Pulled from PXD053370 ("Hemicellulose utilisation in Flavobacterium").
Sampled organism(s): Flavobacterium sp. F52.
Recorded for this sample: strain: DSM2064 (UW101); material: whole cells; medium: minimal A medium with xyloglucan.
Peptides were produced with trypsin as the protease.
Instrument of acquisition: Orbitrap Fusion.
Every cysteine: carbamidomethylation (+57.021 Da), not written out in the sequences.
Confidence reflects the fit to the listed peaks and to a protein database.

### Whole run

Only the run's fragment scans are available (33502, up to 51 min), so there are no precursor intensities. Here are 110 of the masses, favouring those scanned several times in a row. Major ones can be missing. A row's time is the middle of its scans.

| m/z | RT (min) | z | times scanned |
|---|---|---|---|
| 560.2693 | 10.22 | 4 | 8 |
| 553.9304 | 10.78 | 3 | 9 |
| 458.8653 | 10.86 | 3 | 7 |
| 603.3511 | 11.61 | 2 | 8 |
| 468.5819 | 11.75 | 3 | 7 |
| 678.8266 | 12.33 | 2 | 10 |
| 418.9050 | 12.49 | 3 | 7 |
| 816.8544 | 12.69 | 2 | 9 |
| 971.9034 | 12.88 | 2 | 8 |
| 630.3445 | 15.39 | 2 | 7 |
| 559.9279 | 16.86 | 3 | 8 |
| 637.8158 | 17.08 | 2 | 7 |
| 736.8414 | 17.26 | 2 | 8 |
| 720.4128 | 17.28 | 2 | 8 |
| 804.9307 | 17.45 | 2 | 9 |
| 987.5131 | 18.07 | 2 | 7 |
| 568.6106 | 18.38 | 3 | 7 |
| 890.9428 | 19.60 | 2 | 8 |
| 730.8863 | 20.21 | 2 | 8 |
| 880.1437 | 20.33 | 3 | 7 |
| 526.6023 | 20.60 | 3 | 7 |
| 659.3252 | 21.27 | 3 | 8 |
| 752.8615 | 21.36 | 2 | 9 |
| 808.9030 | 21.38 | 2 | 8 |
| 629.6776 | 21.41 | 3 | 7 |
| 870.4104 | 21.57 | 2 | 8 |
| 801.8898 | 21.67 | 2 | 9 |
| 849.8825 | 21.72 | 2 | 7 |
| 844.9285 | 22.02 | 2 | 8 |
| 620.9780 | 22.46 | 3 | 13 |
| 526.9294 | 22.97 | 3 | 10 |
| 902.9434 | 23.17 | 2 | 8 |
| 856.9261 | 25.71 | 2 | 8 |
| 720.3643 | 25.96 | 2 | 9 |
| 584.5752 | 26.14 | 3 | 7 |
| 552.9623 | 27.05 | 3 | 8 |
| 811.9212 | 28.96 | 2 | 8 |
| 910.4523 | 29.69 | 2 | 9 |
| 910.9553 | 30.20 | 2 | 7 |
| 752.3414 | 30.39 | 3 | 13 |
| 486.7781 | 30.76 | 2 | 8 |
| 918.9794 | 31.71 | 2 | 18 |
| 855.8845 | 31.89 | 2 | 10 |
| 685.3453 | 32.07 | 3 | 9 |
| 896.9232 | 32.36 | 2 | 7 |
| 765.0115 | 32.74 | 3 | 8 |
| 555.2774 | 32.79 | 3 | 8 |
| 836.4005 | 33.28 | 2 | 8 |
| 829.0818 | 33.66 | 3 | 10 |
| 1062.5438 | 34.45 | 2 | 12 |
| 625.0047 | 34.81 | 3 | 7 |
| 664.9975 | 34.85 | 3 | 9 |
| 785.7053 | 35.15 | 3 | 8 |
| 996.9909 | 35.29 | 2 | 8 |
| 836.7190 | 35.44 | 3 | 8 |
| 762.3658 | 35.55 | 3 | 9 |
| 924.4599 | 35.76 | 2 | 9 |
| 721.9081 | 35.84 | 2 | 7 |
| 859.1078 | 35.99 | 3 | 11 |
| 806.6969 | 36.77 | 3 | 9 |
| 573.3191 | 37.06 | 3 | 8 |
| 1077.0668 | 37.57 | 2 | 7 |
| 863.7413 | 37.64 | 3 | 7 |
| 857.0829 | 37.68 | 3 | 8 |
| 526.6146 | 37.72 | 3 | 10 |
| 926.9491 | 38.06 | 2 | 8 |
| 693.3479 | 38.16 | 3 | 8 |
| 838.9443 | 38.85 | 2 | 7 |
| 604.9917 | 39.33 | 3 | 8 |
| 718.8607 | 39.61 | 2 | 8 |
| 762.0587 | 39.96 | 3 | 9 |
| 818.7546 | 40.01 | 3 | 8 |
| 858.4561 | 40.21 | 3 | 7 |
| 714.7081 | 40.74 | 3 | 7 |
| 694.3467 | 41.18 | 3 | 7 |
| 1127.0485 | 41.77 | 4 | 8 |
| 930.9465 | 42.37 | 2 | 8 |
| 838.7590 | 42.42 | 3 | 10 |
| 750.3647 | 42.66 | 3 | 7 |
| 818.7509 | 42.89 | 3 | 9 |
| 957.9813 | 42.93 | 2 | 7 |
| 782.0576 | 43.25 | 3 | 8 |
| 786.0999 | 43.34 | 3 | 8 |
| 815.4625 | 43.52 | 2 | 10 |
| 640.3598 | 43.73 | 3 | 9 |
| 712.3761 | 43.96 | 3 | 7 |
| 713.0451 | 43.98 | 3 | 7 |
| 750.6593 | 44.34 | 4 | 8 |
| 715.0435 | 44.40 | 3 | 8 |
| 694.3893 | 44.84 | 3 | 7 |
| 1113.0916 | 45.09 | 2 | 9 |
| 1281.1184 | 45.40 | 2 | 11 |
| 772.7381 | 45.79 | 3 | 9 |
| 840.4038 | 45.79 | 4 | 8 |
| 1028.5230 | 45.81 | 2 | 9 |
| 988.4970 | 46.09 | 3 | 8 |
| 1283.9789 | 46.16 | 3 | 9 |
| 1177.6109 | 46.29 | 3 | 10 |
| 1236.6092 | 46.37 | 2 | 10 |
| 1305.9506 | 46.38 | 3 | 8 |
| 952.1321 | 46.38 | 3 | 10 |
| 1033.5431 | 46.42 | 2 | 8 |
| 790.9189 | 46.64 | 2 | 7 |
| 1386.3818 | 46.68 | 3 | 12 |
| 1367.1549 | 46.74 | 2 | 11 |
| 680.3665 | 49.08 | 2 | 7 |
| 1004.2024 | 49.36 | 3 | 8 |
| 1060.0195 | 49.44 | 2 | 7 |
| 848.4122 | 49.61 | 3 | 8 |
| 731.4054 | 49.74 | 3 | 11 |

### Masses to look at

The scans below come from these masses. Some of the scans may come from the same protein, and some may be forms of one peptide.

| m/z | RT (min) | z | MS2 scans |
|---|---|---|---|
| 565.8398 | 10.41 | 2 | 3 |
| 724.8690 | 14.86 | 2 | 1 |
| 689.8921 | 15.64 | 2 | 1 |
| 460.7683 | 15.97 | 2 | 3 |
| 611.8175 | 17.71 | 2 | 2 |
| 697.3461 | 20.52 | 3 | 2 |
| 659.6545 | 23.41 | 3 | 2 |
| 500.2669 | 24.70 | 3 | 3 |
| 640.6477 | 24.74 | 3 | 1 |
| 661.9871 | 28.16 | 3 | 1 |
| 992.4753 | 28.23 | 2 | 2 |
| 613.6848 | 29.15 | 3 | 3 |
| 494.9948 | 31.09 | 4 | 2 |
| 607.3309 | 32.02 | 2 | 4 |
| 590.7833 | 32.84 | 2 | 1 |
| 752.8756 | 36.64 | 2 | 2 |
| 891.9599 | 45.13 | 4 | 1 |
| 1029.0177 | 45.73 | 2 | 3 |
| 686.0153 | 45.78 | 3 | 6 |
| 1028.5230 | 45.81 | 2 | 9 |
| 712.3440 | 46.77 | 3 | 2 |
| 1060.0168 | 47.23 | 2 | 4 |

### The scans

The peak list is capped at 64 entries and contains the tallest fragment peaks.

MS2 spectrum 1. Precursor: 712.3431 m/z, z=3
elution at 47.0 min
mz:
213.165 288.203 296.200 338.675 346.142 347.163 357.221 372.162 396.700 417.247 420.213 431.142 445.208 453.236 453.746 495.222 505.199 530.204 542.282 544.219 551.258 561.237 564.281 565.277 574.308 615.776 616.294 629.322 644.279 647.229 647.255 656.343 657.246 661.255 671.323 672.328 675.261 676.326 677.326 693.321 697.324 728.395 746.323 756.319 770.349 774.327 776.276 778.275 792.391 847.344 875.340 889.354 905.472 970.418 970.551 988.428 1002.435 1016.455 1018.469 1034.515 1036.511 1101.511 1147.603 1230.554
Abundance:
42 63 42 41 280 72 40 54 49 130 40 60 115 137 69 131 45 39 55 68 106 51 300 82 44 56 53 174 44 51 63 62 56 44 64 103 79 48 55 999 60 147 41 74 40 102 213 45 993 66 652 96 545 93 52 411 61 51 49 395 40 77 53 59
Ranked matches:
  VDMVDDAELLELVEM[Oxidation]EIR (prob. 99%)
Matched peaks: {"288.203": "y2", "346.142": "b3", "347.163": "y5^2", "396.700": "y6^2", "417.247": "y3", "431.142": "int(DDAE)", "445.208": "b4", "453.236": "y7^2", "505.199": "int(VEM[Oxidation]E)", "564.281": "y4", "574.308": "y9^2", "629.322": "y5-CH4SO", "657.246": "b6-H2O", "675.261": "b6", "693.321": "y5", "728.395": "y6-CH4SO", "792.391": "y6", "847.344": "a8", "875.340": "b8", "905.472": "y7", "970.418": "b9-H2O", "988.428": "b9", "1018.469": "y17^2", "1034.515": "y8", "1101.511": "b10", "1147.603": "y9", "1230.554": "b11"}

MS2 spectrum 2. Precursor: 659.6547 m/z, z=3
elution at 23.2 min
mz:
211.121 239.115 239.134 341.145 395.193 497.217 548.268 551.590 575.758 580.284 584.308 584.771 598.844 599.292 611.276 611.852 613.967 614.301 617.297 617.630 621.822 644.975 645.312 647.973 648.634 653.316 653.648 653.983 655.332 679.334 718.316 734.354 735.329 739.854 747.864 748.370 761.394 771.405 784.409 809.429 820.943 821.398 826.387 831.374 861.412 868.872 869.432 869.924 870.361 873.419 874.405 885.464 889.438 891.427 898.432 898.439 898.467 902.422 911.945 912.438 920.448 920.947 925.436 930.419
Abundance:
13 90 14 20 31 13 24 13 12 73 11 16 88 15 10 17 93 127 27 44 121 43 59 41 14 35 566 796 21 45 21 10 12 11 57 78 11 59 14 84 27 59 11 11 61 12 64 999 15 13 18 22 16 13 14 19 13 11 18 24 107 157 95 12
Ranked matches:
  HTPFHN[Deamidated]NYRPQFYVR (prob. 99%)
Matched peaks: {"211.121": "a2", "239.115": "b2", "497.217": "int(PFHN[Deamidated])", "575.758": "b9-H2O^2", "580.284": "y13^3", "584.771": "b9^2", "613.967": "y14^3", "614.301": "y14^3 isotope", "621.822": "y9^2", "653.648": "prec-H2O^3", "653.983": "prec-NH3^3", "679.334": "y10^2", "747.864": "y11^2", "748.370": "y11^2 isotope", "809.429": "y6", "821.398": "y12^2", "861.412": "y13-NH3^2", "869.924": "y13^2", "920.448": "y14^2", "920.947": "y14^2 isotope"}

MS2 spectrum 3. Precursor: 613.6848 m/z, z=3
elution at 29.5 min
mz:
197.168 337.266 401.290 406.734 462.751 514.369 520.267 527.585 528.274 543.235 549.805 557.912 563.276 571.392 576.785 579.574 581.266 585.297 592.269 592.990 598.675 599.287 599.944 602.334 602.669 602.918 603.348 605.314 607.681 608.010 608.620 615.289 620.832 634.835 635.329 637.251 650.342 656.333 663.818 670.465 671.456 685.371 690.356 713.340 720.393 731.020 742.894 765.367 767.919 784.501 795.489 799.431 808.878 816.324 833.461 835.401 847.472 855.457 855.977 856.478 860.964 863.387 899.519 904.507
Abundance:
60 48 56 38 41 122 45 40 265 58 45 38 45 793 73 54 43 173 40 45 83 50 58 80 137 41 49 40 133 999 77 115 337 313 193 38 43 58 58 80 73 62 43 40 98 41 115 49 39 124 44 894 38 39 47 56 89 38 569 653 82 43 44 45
Ranked matches:
  KILDRGEAGDNVGLLLR (prob. 99%)
Matched peaks: {"337.266": "b3-H2O", "401.290": "y3", "406.734": "b7^2", "514.369": "y4", "528.274": "b10^2", "571.392": "y5", "576.785": "b11-NH3^2", "585.297": "b11^2", "607.681": "prec-H2O^3", "608.010": "prec-NH3^3", "634.835": "b12^2", "670.465": "y6", "685.371": "y13^2", "742.894": "y14^2", "767.919": "b15-NH3^2", "784.501": "y7", "799.431": "y15^2", "847.472": "y16-NH3^2", "855.977": "y16^2", "856.478": "y16^2 isotope", "899.519": "y8"}

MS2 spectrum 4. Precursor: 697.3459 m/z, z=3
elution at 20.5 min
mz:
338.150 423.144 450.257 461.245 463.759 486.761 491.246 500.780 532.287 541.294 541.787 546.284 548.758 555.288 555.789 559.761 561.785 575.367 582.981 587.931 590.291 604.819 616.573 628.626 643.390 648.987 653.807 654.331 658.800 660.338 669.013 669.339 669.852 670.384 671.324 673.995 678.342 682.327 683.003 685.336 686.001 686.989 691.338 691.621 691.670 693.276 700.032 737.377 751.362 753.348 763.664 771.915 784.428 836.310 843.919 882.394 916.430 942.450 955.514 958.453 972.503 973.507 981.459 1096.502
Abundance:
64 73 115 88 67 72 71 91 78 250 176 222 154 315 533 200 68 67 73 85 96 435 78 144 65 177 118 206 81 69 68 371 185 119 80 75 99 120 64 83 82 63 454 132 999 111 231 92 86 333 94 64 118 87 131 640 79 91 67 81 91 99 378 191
Ranked matches:
  ERGITINTSHVEYETANR (prob. 99%)
Matched peaks: {"461.245": "y4", "486.761": "b9^2", "546.284": "b10-H2O^2", "555.288": "b10^2", "559.761": "y9^2", "590.291": "y5", "604.819": "b11^2", "653.807": "y11^2", "654.331": "y17^3", "660.338": "b12-H2O^2", "669.339": "b12^2", "670.384": "b6", "691.338": "prec-H2O^3", "691.670": "prec-NH3^3", "753.348": "y6", "784.428": "b7", "882.394": "y7", "958.453": "b17^2", "972.503": "b9", "973.507": "b9 isotope", "981.459": "y8"}

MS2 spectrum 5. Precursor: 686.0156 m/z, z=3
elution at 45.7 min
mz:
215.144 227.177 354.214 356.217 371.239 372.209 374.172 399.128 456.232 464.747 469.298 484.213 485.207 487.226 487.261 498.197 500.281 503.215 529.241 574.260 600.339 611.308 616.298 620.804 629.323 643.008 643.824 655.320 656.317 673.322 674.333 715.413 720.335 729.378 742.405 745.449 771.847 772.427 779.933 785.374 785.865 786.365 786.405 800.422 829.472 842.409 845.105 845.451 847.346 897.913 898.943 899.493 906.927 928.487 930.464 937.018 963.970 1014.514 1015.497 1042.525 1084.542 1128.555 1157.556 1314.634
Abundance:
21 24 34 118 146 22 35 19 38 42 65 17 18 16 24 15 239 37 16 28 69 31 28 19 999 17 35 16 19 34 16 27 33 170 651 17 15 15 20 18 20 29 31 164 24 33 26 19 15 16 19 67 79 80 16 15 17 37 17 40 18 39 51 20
Ranked matches:
  IIELMEAVDNWIEEPVR (prob. 99%)
Matched peaks: {"227.177": "b2", "354.214": "y3-NH3", "356.217": "b3", "371.239": "y3", "374.172": "int(ELM)", "456.232": "y7-NH3^2", "464.747": "y7^2", "469.298": "b4", "500.281": "y4", "503.215": "int(ELME)", "529.241": "int(DNWI)", "600.339": "b5", "611.308": "y5-H2O", "629.323": "y5", "720.335": "y12-NH3^2", "729.378": "b6", "742.405": "y6", "772.427": "a7", "785.374": "y13-H2O^2", "785.865": "y13-NH3^2", "786.365": "y13-NH3^2 isotope", "800.422": "b7", "842.409": "y14-NH3^2", "899.493": "b8", "906.927": "y15-NH3^2", "928.487": "y7", "1014.514": "b9", "1042.525": "y8", "1128.555": "b10", "1157.556": "y9", "1314.634": "b11"}

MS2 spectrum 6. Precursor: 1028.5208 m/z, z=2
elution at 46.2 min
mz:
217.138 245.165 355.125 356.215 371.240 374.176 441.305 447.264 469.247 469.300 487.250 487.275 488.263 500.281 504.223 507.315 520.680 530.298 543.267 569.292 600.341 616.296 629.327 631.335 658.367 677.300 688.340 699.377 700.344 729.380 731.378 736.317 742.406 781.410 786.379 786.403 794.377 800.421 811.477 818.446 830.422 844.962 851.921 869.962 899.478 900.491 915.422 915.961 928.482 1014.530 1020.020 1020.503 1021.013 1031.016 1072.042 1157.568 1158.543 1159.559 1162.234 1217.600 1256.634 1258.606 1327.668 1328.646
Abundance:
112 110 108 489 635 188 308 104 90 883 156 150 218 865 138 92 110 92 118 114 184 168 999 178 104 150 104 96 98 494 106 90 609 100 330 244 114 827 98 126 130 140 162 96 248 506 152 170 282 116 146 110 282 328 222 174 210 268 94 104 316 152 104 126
Same neutral mass as scan 5, at another charge and at about the same time. Shared peaks include scan 5's b8, b9, y3, y4, y5, y6, y7 and y9.
Ranked matches:
  IIELMEAVDNWIEEPVR (prob. 99%)
Matched peaks: {"356.215": "b3", "371.240": "y3", "374.176": "int(ELM)", "441.305": "a4", "469.300": "b4", "500.281": "y4", "600.341": "b5", "629.327": "y5", "729.380": "b6", "742.406": "y6", "794.377": "y13^2", "800.421": "b7", "899.478": "b8", "928.482": "y7", "1014.530": "b9", "1020.020": "prec-NH3^2", "1157.568": "y9", "1256.634": "y10", "1327.668": "y11"}

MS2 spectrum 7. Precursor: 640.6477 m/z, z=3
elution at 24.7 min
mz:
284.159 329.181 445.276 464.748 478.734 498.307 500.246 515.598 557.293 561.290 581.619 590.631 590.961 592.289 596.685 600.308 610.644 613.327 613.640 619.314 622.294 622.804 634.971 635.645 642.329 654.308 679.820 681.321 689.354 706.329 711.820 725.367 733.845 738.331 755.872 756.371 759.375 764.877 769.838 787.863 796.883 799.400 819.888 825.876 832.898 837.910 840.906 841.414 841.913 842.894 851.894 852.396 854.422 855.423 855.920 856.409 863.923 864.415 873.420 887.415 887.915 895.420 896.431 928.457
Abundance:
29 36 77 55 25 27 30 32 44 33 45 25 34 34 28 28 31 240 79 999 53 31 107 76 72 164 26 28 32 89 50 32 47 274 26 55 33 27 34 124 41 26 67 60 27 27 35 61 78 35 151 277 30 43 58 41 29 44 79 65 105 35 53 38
Ranked matches:
  IRIDDWEM[Oxidation]REDVQAK (prob. 99%)
Matched peaks: {"329.181": "y3-NH3", "445.276": "y4", "498.307": "b4", "500.246": "int(RIDD)", "613.327": "b5", "619.314": "prec-CH4SO^3", "634.971": "prec-NH3^3", "654.308": "y10^2", "679.820": "y11-CH4SO^2", "689.354": "y6", "711.820": "y11^2", "738.331": "b11^2", "787.863": "b12^2", "799.400": "b6", "825.876": "y13^2", "842.894": "b13-H2O^2", "851.894": "b13^2", "852.396": "b13^2 isotope", "887.415": "b14^2", "887.915": "b14^2 isotope", "895.420": "y14-NH3^2", "928.457": "b7"}

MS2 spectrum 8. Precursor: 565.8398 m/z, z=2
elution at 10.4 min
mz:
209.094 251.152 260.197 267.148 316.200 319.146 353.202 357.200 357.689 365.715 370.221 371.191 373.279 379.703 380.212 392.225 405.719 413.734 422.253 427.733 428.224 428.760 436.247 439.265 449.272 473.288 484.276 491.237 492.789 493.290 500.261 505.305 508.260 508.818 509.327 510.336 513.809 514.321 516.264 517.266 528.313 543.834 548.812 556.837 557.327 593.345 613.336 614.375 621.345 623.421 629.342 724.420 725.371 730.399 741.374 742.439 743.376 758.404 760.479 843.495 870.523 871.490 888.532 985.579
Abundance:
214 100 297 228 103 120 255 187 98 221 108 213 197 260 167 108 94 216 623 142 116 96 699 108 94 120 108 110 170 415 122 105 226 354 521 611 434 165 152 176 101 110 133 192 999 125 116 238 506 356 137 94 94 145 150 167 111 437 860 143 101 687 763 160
Ranked matches:
  NKQHLHIIK (prob. 99%)
Matched peaks: {"251.152": "int(HL)", "260.197": "y2", "371.191": "b6-NH3^2", "373.279": "y3", "379.703": "b6^2", "427.733": "b7-NH3^2", "436.247": "b7^2", "484.276": "b8-NH3^2", "491.237": "b4-NH3", "492.789": "b8^2", "508.260": "b4", "508.818": "y8^2", "510.336": "y4", "516.264": "int(QHLH)", "556.837": "prec-H2O^2", "557.327": "prec-NH3^2", "593.345": "a5", "621.345": "b5", "623.421": "y5", "741.374": "b6-NH3", "758.404": "b6", "760.479": "y6", "843.495": "a7", "871.490": "b7", "888.532": "y7"}

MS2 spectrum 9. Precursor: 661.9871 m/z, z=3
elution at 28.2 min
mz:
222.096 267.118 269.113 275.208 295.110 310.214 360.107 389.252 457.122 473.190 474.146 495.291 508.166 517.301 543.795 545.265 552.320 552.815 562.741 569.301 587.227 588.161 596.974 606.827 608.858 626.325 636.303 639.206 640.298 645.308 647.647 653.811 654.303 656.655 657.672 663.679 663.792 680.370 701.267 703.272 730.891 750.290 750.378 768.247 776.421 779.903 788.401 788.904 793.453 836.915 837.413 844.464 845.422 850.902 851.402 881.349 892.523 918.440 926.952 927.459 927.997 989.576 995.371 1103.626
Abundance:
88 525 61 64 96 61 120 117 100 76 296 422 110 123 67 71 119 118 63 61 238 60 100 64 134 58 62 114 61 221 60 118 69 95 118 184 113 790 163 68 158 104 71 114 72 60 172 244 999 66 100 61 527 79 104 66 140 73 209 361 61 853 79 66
Ranked matches:
  MYNDDELNPVLYQNKK (prob. 99%)
Matched peaks: {"267.118": "a2", "275.208": "y2", "295.110": "b2", "310.214": "int(PVL)", "389.252": "y3", "473.190": "int(DDEL)", "474.146": "int(NDDE)", "495.291": "y8^2", "508.166": "int(YNDD)", "517.301": "y4", "543.795": "y9-NH3^2", "552.320": "y9^2", "608.858": "y10^2", "639.206": "b5", "680.370": "y5", "730.891": "y12^2", "768.247": "b6", "776.421": "y6-NH3", "788.401": "y13^2", "788.904": "y13^2 isotope", "793.453": "y6", "836.915": "y14-NH3^2", "837.413": "y14-NH3^2 isotope", "845.422": "y14^2", "892.523": "y7", "918.440": "y15-NH3^2", "926.952": "y15^2", "927.459": "y15^2 isotope", "989.576": "y8", "995.371": "b8", "1103.626": "y9"}

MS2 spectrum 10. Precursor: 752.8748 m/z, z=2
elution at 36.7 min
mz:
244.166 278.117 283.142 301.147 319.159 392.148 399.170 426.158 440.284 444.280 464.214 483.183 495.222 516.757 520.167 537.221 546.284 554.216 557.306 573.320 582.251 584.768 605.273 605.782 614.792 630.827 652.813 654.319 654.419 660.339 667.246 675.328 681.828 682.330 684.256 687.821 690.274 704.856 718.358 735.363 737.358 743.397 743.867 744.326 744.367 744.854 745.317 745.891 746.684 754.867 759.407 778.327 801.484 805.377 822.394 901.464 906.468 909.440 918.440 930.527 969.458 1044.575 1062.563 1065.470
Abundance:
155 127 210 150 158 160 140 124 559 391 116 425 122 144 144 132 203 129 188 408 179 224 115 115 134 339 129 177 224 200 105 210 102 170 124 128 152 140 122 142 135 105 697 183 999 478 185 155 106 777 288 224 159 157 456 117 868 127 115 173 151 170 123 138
Ranked matches:
  QGEQGVFWESPIK (prob. 99%)
Matched peaks: {"426.158": "b4-NH3", "444.280": "y4", "483.183": "b5-NH3", "573.320": "y5", "582.251": "b6-NH3", "660.339": "y11^2", "743.867": "prec-H2O^2", "744.367": "prec-NH3^2", "759.407": "y6", "906.468": "y7", "1062.563": "y9"}

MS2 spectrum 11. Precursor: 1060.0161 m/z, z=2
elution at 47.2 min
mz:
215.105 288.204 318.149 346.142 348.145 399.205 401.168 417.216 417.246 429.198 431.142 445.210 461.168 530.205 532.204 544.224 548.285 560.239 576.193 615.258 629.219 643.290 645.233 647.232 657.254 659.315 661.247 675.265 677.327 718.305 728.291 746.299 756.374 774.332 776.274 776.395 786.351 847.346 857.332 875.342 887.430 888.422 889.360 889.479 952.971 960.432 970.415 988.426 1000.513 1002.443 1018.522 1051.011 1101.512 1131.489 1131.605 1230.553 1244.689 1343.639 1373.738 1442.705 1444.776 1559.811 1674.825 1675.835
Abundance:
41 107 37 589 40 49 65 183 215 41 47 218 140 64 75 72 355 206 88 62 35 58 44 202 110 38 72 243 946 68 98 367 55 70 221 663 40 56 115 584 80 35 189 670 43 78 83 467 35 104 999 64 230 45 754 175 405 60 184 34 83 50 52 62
Against scan 1, the neutral mass is about 15.99 Da lighter. The peaks in common include that scan's b4, b6, b8, b9, b10, b11, y2 and y3. Shifted by that mass: scan 1's y4 to 548.285, y5 to 677.327, y6 to 776.395, y7 to 889.479, y8 to 1018.522.
Ranked matches:
  VDMVDDAELLELVEMEIR (prob. 99%)
Matched peaks: {"215.105": "b2", "288.204": "y2", "318.149": "a3", "346.142": "b3", "401.168": "int(VDDA)", "417.216": "a4", "417.246": "y3", "429.198": "int(DAEL)", "431.142": "int(DDAE)", "445.210": "b4", "461.168": "int(DMVD)", "548.285": "y4", "560.239": "b5", "657.254": "b6-H2O", "659.315": "y5-H2O", "675.265": "b6", "677.327": "y5", "718.305": "a7", "728.291": "b7-H2O", "746.299": "b7", "776.395": "y6", "847.346": "a8", "857.332": "b8-H2O", "875.342": "b8", "889.479": "y7", "952.971": "y16^2", "960.432": "a9", "970.415": "b9-H2O", "988.426": "b9", "1000.513": "y8-H2O", "1018.522": "y8", "1051.011": "prec-H2O^2", "1101.512": "b10", "1131.605": "y9", "1230.553": "b11", "1244.689": "y10", "1343.639": "b12", "1373.738": "y11", "1442.705": "b13", "1444.776": "y12", "1674.825": "y14", "1675.835": "y14 isotope"}

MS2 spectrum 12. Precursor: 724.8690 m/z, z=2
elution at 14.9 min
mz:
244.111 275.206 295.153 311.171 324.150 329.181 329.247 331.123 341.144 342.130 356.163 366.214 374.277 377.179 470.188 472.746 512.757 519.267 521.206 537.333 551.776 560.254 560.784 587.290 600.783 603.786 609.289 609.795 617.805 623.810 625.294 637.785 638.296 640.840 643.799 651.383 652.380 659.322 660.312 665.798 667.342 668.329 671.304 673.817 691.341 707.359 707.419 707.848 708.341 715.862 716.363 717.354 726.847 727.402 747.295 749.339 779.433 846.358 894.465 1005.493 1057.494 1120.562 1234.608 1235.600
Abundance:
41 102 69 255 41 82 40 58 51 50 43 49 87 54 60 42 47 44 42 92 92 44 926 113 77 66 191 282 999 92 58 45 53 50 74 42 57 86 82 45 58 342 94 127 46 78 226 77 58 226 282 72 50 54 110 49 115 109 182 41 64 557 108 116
Ranked matches:
  LTNPEDQNYVKK (prob. 99%)
Matched peaks: {"275.206": "y2", "311.171": "b3-H2O", "329.181": "b3", "341.144": "int(NPE)", "342.130": "int(PED)", "374.277": "y3", "377.179": "int(NYV)", "470.188": "int(PEDQ)", "537.333": "y4", "551.776": "y9-H2O^2", "560.784": "y9^2", "609.289": "y10-NH3^2", "609.795": "y10-NH3^2 isotope", "617.805": "y10^2", "651.383": "y5", "659.322": "y11-H2O^2", "668.329": "y11^2", "715.862": "prec-H2O^2", "716.363": "prec-NH3^2", "747.295": "int(PEDQNY)", "779.433": "y6", "894.465": "y7", "1005.493": "y8-H2O", "1120.562": "y9", "1234.608": "y10", "1235.600": "y10 isotope"}

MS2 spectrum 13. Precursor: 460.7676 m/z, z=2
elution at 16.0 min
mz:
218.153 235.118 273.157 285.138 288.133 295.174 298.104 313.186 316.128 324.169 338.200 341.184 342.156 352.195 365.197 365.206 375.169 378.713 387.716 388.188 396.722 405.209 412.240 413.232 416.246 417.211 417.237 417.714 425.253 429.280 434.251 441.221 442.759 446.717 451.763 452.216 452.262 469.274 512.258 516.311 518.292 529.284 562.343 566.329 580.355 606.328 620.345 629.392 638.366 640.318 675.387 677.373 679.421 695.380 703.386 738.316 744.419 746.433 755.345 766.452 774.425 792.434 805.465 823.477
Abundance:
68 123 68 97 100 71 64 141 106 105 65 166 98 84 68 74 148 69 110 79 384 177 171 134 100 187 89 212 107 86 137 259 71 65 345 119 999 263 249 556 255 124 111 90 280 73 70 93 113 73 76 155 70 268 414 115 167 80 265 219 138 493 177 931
Ranked matches:
  PGSVKPHAK (prob. 99%)
Matched peaks: {"218.153": "y2", "235.118": "int(PH)", "313.186": "a4", "341.184": "b4", "352.195": "b7^2", "378.713": "b8-H2O^2", "387.716": "b8^2", "412.240": "y8^2", "434.251": "y4-H2O", "451.763": "prec-H2O^2", "452.262": "y4", "469.274": "b5", "566.329": "b6", "580.355": "y5", "675.387": "a7", "679.421": "y6", "703.386": "b7", "746.433": "a8", "766.452": "y7", "774.425": "b8", "805.465": "y8-H2O", "823.477": "y8"}

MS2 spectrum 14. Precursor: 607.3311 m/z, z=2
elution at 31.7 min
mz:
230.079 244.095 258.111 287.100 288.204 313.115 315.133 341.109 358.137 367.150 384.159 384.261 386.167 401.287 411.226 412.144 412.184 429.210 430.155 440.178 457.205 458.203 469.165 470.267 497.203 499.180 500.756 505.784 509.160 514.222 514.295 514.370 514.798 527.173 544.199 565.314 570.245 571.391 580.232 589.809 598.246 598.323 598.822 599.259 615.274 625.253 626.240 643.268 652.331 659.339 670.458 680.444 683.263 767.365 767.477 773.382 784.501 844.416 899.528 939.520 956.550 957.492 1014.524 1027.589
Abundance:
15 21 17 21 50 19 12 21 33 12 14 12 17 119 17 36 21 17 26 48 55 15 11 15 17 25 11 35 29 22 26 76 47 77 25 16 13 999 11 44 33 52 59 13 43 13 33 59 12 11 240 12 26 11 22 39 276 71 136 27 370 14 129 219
Against scan 3, the neutral mass is about 625.38 Da lighter. Shared peaks include that scan's y3, y4, y5, y6, y7 and y8.
Ranked matches:
  GEAGDNVGLLLR (prob. 99%)
Matched peaks: {"244.095": "int(AGD)", "258.111": "b3", "287.100": "int(GDN)", "288.204": "y2", "315.133": "b4", "358.137": "int(AGDN)", "384.261": "y3-NH3", "386.167": "int(GDNV)", "401.287": "y3", "412.144": "b5-H2O", "430.155": "b5", "470.267": "y9-NH3^2", "505.784": "y10-NH3^2", "514.295": "y10^2", "514.370": "y4", "527.173": "b6-NH3", "544.199": "b6", "571.391": "y5", "598.323": "prec-H2O^2", "598.822": "prec-NH3^2", "615.274": "a7", "625.253": "b7-H2O", "626.240": "b7-NH3", "643.268": "b7", "670.458": "y6", "683.263": "b8-NH3", "767.477": "y7-NH3", "784.501": "y7", "899.528": "y8", "939.520": "y9-NH3", "956.550": "y9", "1027.589": "y10"}

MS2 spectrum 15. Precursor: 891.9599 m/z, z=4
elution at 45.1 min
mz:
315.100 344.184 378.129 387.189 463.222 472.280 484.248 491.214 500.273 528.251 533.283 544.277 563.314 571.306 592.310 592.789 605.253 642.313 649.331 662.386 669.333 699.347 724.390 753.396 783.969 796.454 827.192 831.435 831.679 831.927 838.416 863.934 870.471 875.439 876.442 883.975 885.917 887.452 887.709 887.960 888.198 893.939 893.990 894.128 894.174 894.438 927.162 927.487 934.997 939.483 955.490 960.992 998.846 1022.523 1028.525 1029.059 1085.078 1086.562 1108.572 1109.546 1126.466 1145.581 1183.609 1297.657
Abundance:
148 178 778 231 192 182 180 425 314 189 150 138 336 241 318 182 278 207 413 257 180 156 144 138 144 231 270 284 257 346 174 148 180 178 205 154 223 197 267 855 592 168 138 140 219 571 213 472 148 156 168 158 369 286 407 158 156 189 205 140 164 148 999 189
Ranked matches:
  IETGVANTGDPVEIIGMGAEKLTSTITGVEMFRK (prob. 60%)
  other (prob. 40%)
Matched peaks: {"344.184": "b3", "387.189": "int(ETGV)", "472.280": "a5", "484.248": "y8^2", "500.273": "b5", "563.314": "y4-H2O", "571.306": "b6", "831.435": "y32^4", "831.679": "y32^4 isotope", "831.927": "y32^4 2nd isotope", "870.471": "y15^2", "887.452": "prec-H2O^4", "887.709": "prec-NH3^4", "887.960": "prec-NH3^4 isotope", "927.162": "y26^3", "998.846": "y28^3", "1022.523": "y29^3", "1028.525": "y19^2", "1085.078": "y20^2", "1183.609": "b24-H2O^2"}

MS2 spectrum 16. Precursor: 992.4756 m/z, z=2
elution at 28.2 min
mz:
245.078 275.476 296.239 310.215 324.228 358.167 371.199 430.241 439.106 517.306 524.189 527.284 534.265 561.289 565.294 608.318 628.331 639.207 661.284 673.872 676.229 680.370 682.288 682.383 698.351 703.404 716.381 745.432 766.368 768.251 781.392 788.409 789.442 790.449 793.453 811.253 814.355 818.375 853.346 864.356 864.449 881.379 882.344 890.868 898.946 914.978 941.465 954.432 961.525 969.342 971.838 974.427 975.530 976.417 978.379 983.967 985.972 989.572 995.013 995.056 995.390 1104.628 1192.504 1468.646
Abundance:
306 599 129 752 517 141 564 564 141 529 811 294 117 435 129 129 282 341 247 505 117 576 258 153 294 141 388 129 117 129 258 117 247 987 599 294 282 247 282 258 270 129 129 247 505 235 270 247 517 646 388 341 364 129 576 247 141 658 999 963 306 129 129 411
The same neutral mass as scan 9, in a different charge state and at about the same time. Shared peaks include that scan's b5, b6, b8, y4, y5, y6, y8 and y13^2.
Ranked matches:
  MYNDDELNPVLYQNKK (prob. 99%)
Matched peaks: {"517.306": "y4", "524.189": "b4", "639.207": "b5", "680.370": "y5", "768.251": "b6", "788.409": "y13^2", "793.453": "y6", "983.967": "prec-NH3^2", "989.572": "y8", "995.390": "b8"}

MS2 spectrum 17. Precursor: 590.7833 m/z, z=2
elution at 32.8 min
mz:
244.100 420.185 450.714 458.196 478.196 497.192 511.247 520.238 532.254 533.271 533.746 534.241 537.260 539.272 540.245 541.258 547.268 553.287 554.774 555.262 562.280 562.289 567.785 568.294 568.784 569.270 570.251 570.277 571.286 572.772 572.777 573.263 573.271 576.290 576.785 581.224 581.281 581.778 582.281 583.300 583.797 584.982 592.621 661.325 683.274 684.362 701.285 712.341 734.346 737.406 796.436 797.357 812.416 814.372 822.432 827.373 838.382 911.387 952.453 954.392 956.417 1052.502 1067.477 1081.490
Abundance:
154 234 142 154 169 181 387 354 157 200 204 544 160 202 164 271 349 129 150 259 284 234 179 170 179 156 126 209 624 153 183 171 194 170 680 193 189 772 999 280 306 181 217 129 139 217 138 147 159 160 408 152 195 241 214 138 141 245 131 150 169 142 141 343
Ranked matches: not identified

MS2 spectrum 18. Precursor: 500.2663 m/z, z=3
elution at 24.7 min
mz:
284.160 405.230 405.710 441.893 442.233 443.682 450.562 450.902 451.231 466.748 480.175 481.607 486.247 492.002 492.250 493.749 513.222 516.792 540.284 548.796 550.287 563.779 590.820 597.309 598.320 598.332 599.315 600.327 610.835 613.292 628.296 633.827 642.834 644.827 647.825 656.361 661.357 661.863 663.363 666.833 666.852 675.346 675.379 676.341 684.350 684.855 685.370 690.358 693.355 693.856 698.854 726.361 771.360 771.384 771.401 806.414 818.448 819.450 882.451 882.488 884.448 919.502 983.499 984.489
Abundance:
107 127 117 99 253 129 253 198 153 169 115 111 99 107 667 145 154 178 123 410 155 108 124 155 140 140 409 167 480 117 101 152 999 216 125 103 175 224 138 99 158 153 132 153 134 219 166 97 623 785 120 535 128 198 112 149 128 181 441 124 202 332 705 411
Ranked matches:
  LTSTITGVEM[Oxidation]FRK (prob. 99%)
Matched peaks: {"284.160": "b3-H2O", "492.250": "y8^2", "516.792": "y9-CH4SO^2", "540.284": "y9-NH3^2", "548.796": "y9^2", "597.309": "y4", "599.315": "y10^2", "610.835": "y11-CH4SO^2", "633.827": "y11-H2O^2", "642.834": "y11^2", "656.361": "b7-H2O", "661.357": "y12-CH4SO^2", "661.863": "y12-CH4SO^2 isotope", "684.350": "y12-H2O^2", "684.855": "y12-NH3^2", "693.355": "y12^2", "693.856": "y12^2 isotope", "726.361": "y5", "818.448": "y7-CH4SO", "882.451": "y7", "919.502": "y8-CH4SO", "983.499": "y8"}

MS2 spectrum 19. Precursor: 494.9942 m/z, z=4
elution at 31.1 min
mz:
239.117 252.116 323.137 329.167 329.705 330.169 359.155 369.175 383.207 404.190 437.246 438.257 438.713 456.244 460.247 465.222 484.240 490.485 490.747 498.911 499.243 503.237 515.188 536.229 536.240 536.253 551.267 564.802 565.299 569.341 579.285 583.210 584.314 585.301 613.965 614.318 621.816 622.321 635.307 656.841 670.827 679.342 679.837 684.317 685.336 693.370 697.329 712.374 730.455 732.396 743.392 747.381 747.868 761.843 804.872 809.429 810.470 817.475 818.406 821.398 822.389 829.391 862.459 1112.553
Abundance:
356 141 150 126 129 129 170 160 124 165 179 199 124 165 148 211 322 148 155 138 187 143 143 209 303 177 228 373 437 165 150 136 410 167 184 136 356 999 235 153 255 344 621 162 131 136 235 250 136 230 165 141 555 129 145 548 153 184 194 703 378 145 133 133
Same neutral mass as scan 2, at another charge, but 8 min later. A modification may sit on another residue here, which would move the fragments between the two sites. The peaks in common include scan 2's b2, y6, y10^2, y11^2, y12^2 and y14^3.
Ranked matches:
  HTPFHNN[Deamidated]YRPQFYVR (prob. 65%)
  HTPFHN[Deamidated]NYRPQFYVR (prob. 25%)
The doubt is over which residue is modified.
Matched peaks (best match): {"239.117": "b2", "359.155": "b6-NH3^2", "437.246": "y3", "465.222": "b11^3", "490.485": "prec-H2O^4", "498.911": "y11^3", "499.243": "y11^3 isotope", "536.253": "int(PQFY)", "564.802": "y8^2", "565.299": "y8^2 isotope", "584.314": "y4", "613.965": "y14^3", "622.321": "y9^2", "670.827": "y10-NH3^2", "679.342": "y10^2", "697.329": "b11^2", "712.374": "y5", "747.868": "y11^2", "761.843": "b12-H2O^2", "809.429": "y6", "821.398": "y12^2"}

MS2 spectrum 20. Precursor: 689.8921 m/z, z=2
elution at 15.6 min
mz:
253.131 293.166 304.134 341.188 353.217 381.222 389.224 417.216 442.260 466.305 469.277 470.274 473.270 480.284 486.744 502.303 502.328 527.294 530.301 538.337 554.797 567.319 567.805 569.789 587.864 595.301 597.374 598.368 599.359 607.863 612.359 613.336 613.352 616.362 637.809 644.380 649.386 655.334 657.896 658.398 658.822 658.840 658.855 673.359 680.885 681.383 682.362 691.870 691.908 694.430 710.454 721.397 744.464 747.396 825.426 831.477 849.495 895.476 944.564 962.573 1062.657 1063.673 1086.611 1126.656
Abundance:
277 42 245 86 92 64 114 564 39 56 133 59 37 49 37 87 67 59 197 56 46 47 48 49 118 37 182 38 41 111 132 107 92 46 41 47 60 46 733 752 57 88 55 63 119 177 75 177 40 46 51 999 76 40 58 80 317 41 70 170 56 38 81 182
Ranked matches:
  GM[Oxidation]VIIKPGSVKPH (prob. 99%)
Matched peaks: {"253.131": "y2", "304.134": "b3", "353.217": "b4-CH4SO", "381.222": "y3", "417.216": "b4", "469.277": "int(PGSVK)", "473.270": "y9-NH3^2", "480.284": "y4", "502.303": "a5", "530.301": "b5", "538.337": "y10^2", "567.319": "y5", "587.864": "y11^2", "612.359": "b12^2", "657.896": "prec-CH4SO^2", "658.398": "b6", "680.885": "prec-H2O^2", "681.383": "prec-NH3^2", "721.397": "y7", "831.477": "y8-H2O", "849.495": "y8", "944.564": "y9-H2O", "962.573": "y9", "1062.657": "b11-CH4SO", "1126.656": "b11"}

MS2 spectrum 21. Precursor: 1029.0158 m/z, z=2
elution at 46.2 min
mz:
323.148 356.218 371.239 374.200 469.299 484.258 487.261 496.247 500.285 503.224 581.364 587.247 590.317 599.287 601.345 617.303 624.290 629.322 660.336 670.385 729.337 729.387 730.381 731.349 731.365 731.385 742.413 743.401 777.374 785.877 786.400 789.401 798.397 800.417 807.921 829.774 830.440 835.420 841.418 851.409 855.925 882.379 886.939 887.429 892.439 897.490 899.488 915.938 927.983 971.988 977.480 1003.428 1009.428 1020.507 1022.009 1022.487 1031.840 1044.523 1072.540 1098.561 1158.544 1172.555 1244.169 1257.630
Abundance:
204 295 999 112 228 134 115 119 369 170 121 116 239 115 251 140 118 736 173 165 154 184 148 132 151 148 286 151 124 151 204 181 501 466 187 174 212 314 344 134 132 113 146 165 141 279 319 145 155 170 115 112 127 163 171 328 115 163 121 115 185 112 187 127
Relative to scan 6, this peptide measures about 0.99 Da heavier. Shared peaks include that scan's b4, b6, b7, b8, y3, y4, y5 and y6. Moved by the same mass: scan 6's y9 to 1158.544, y10 to 1257.630.
Ranked matches:
  IIELMEAVDN[Deamidated]WIEEPVR (prob. 90%)
Matched peaks: {"356.218": "b3", "371.239": "y3", "469.299": "b4", "487.261": "int(IELM)", "500.285": "y4", "629.322": "y5", "729.337": "y12^2", "729.387": "b6", "742.413": "y6", "785.877": "y13-H2O^2", "800.417": "b7", "851.409": "y14^2", "899.488": "b8", "915.938": "y15^2", "1020.507": "prec-NH3^2", "1158.544": "y9", "1257.630": "y10"}

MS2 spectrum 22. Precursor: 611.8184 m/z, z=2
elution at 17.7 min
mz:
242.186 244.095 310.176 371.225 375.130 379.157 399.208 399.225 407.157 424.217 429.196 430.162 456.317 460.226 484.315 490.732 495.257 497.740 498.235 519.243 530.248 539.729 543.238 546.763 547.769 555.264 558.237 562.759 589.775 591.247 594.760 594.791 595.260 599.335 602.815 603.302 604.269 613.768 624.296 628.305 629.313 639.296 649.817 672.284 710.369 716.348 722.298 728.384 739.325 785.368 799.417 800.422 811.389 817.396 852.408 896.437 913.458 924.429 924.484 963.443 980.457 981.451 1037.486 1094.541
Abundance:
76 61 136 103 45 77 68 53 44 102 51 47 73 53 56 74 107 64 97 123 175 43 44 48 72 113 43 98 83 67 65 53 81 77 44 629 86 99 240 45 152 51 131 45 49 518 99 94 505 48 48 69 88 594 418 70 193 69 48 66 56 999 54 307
Ranked matches:
  KIEIDEANYK (prob. 99%)
Matched peaks: {"242.186": "b2", "310.176": "y2", "371.225": "b3", "424.217": "y3", "429.196": "int(IDEA)", "456.317": "a4", "484.315": "b4", "495.257": "y4", "530.248": "b9-NH3^2", "547.769": "y9^2", "599.335": "b5", "602.815": "prec-H2O^2", "603.302": "prec-NH3^2", "624.296": "y5", "710.369": "b6-H2O", "722.298": "y6-NH3", "728.384": "b6", "739.325": "y6", "799.417": "b7", "852.408": "y7", "896.437": "b8-NH3", "913.458": "b8", "963.443": "y8-H2O", "981.451": "y8", "1094.541": "y9"}

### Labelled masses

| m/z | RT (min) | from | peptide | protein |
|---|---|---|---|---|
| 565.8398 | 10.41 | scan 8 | NKQHLHIIK | - |
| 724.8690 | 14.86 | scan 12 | LTNPEDQNYVKK | - |
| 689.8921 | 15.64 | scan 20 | GM[Oxidation]VIIKPGSVKPH | tuf |
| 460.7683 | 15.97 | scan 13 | PGSVKPHAK | a variant or close relative of tuf |
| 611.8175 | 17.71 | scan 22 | KIEIDEANYK | - |
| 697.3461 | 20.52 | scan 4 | ERGITINTSHVEYETANR | tuf |
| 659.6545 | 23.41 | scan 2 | HTPFHN[Deamidated]NYRPQFYVR | tuf |
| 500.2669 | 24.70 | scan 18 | LTSTITGVEM[Oxidation]FRK | tuf |
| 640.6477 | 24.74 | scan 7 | IRIDDWEM[Oxidation]REDVQAK | - |
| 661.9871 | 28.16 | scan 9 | MYNDDELNPVLYQNKK | DUF4254 domain-containing protein (A0AAC9D1H2) |
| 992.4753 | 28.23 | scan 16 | MYNDDELNPVLYQNKK | DUF4254 domain-containing protein (A0AAC9D1H2) |
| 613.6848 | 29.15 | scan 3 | KILDRGEAGDNVGLLLR | tuf |
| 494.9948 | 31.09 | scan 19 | HTPFHNN[Deamidated]YRPQFYVR (site uncertain) | tuf |
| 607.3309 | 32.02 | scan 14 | GEAGDNVGLLLR | tuf |
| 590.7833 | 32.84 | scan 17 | not assigned | - |
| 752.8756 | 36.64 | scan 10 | QGEQGVFWESPIK | - |
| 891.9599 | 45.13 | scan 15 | IETGVANTGDPVEIIGMGAEKLTSTITGVEMFRK (uncertain) | tuf, if the peptide is right |
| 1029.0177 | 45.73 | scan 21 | IIELMEAVDN[Deamidated]WIEEPVR | tuf |
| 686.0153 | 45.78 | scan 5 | IIELMEAVDNWIEEPVR | tuf |
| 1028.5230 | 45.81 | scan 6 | IIELMEAVDNWIEEPVR | tuf |
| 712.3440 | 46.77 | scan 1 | VDMVDDAELLELVEM[Oxidation]EIR | tuf |
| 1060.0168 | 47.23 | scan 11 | VDMVDDAELLELVEMEIR | tuf |

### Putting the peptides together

- Scans 1, 2, 3, 4, 5, 6, 11, 13, 14, 18, 19, 20 and 21: 9 peptides of Elongation factor Tu (tuf, A0A444W185, Flavobacterium anhuiense) or of its close relatives. Scan 15 may belong here too.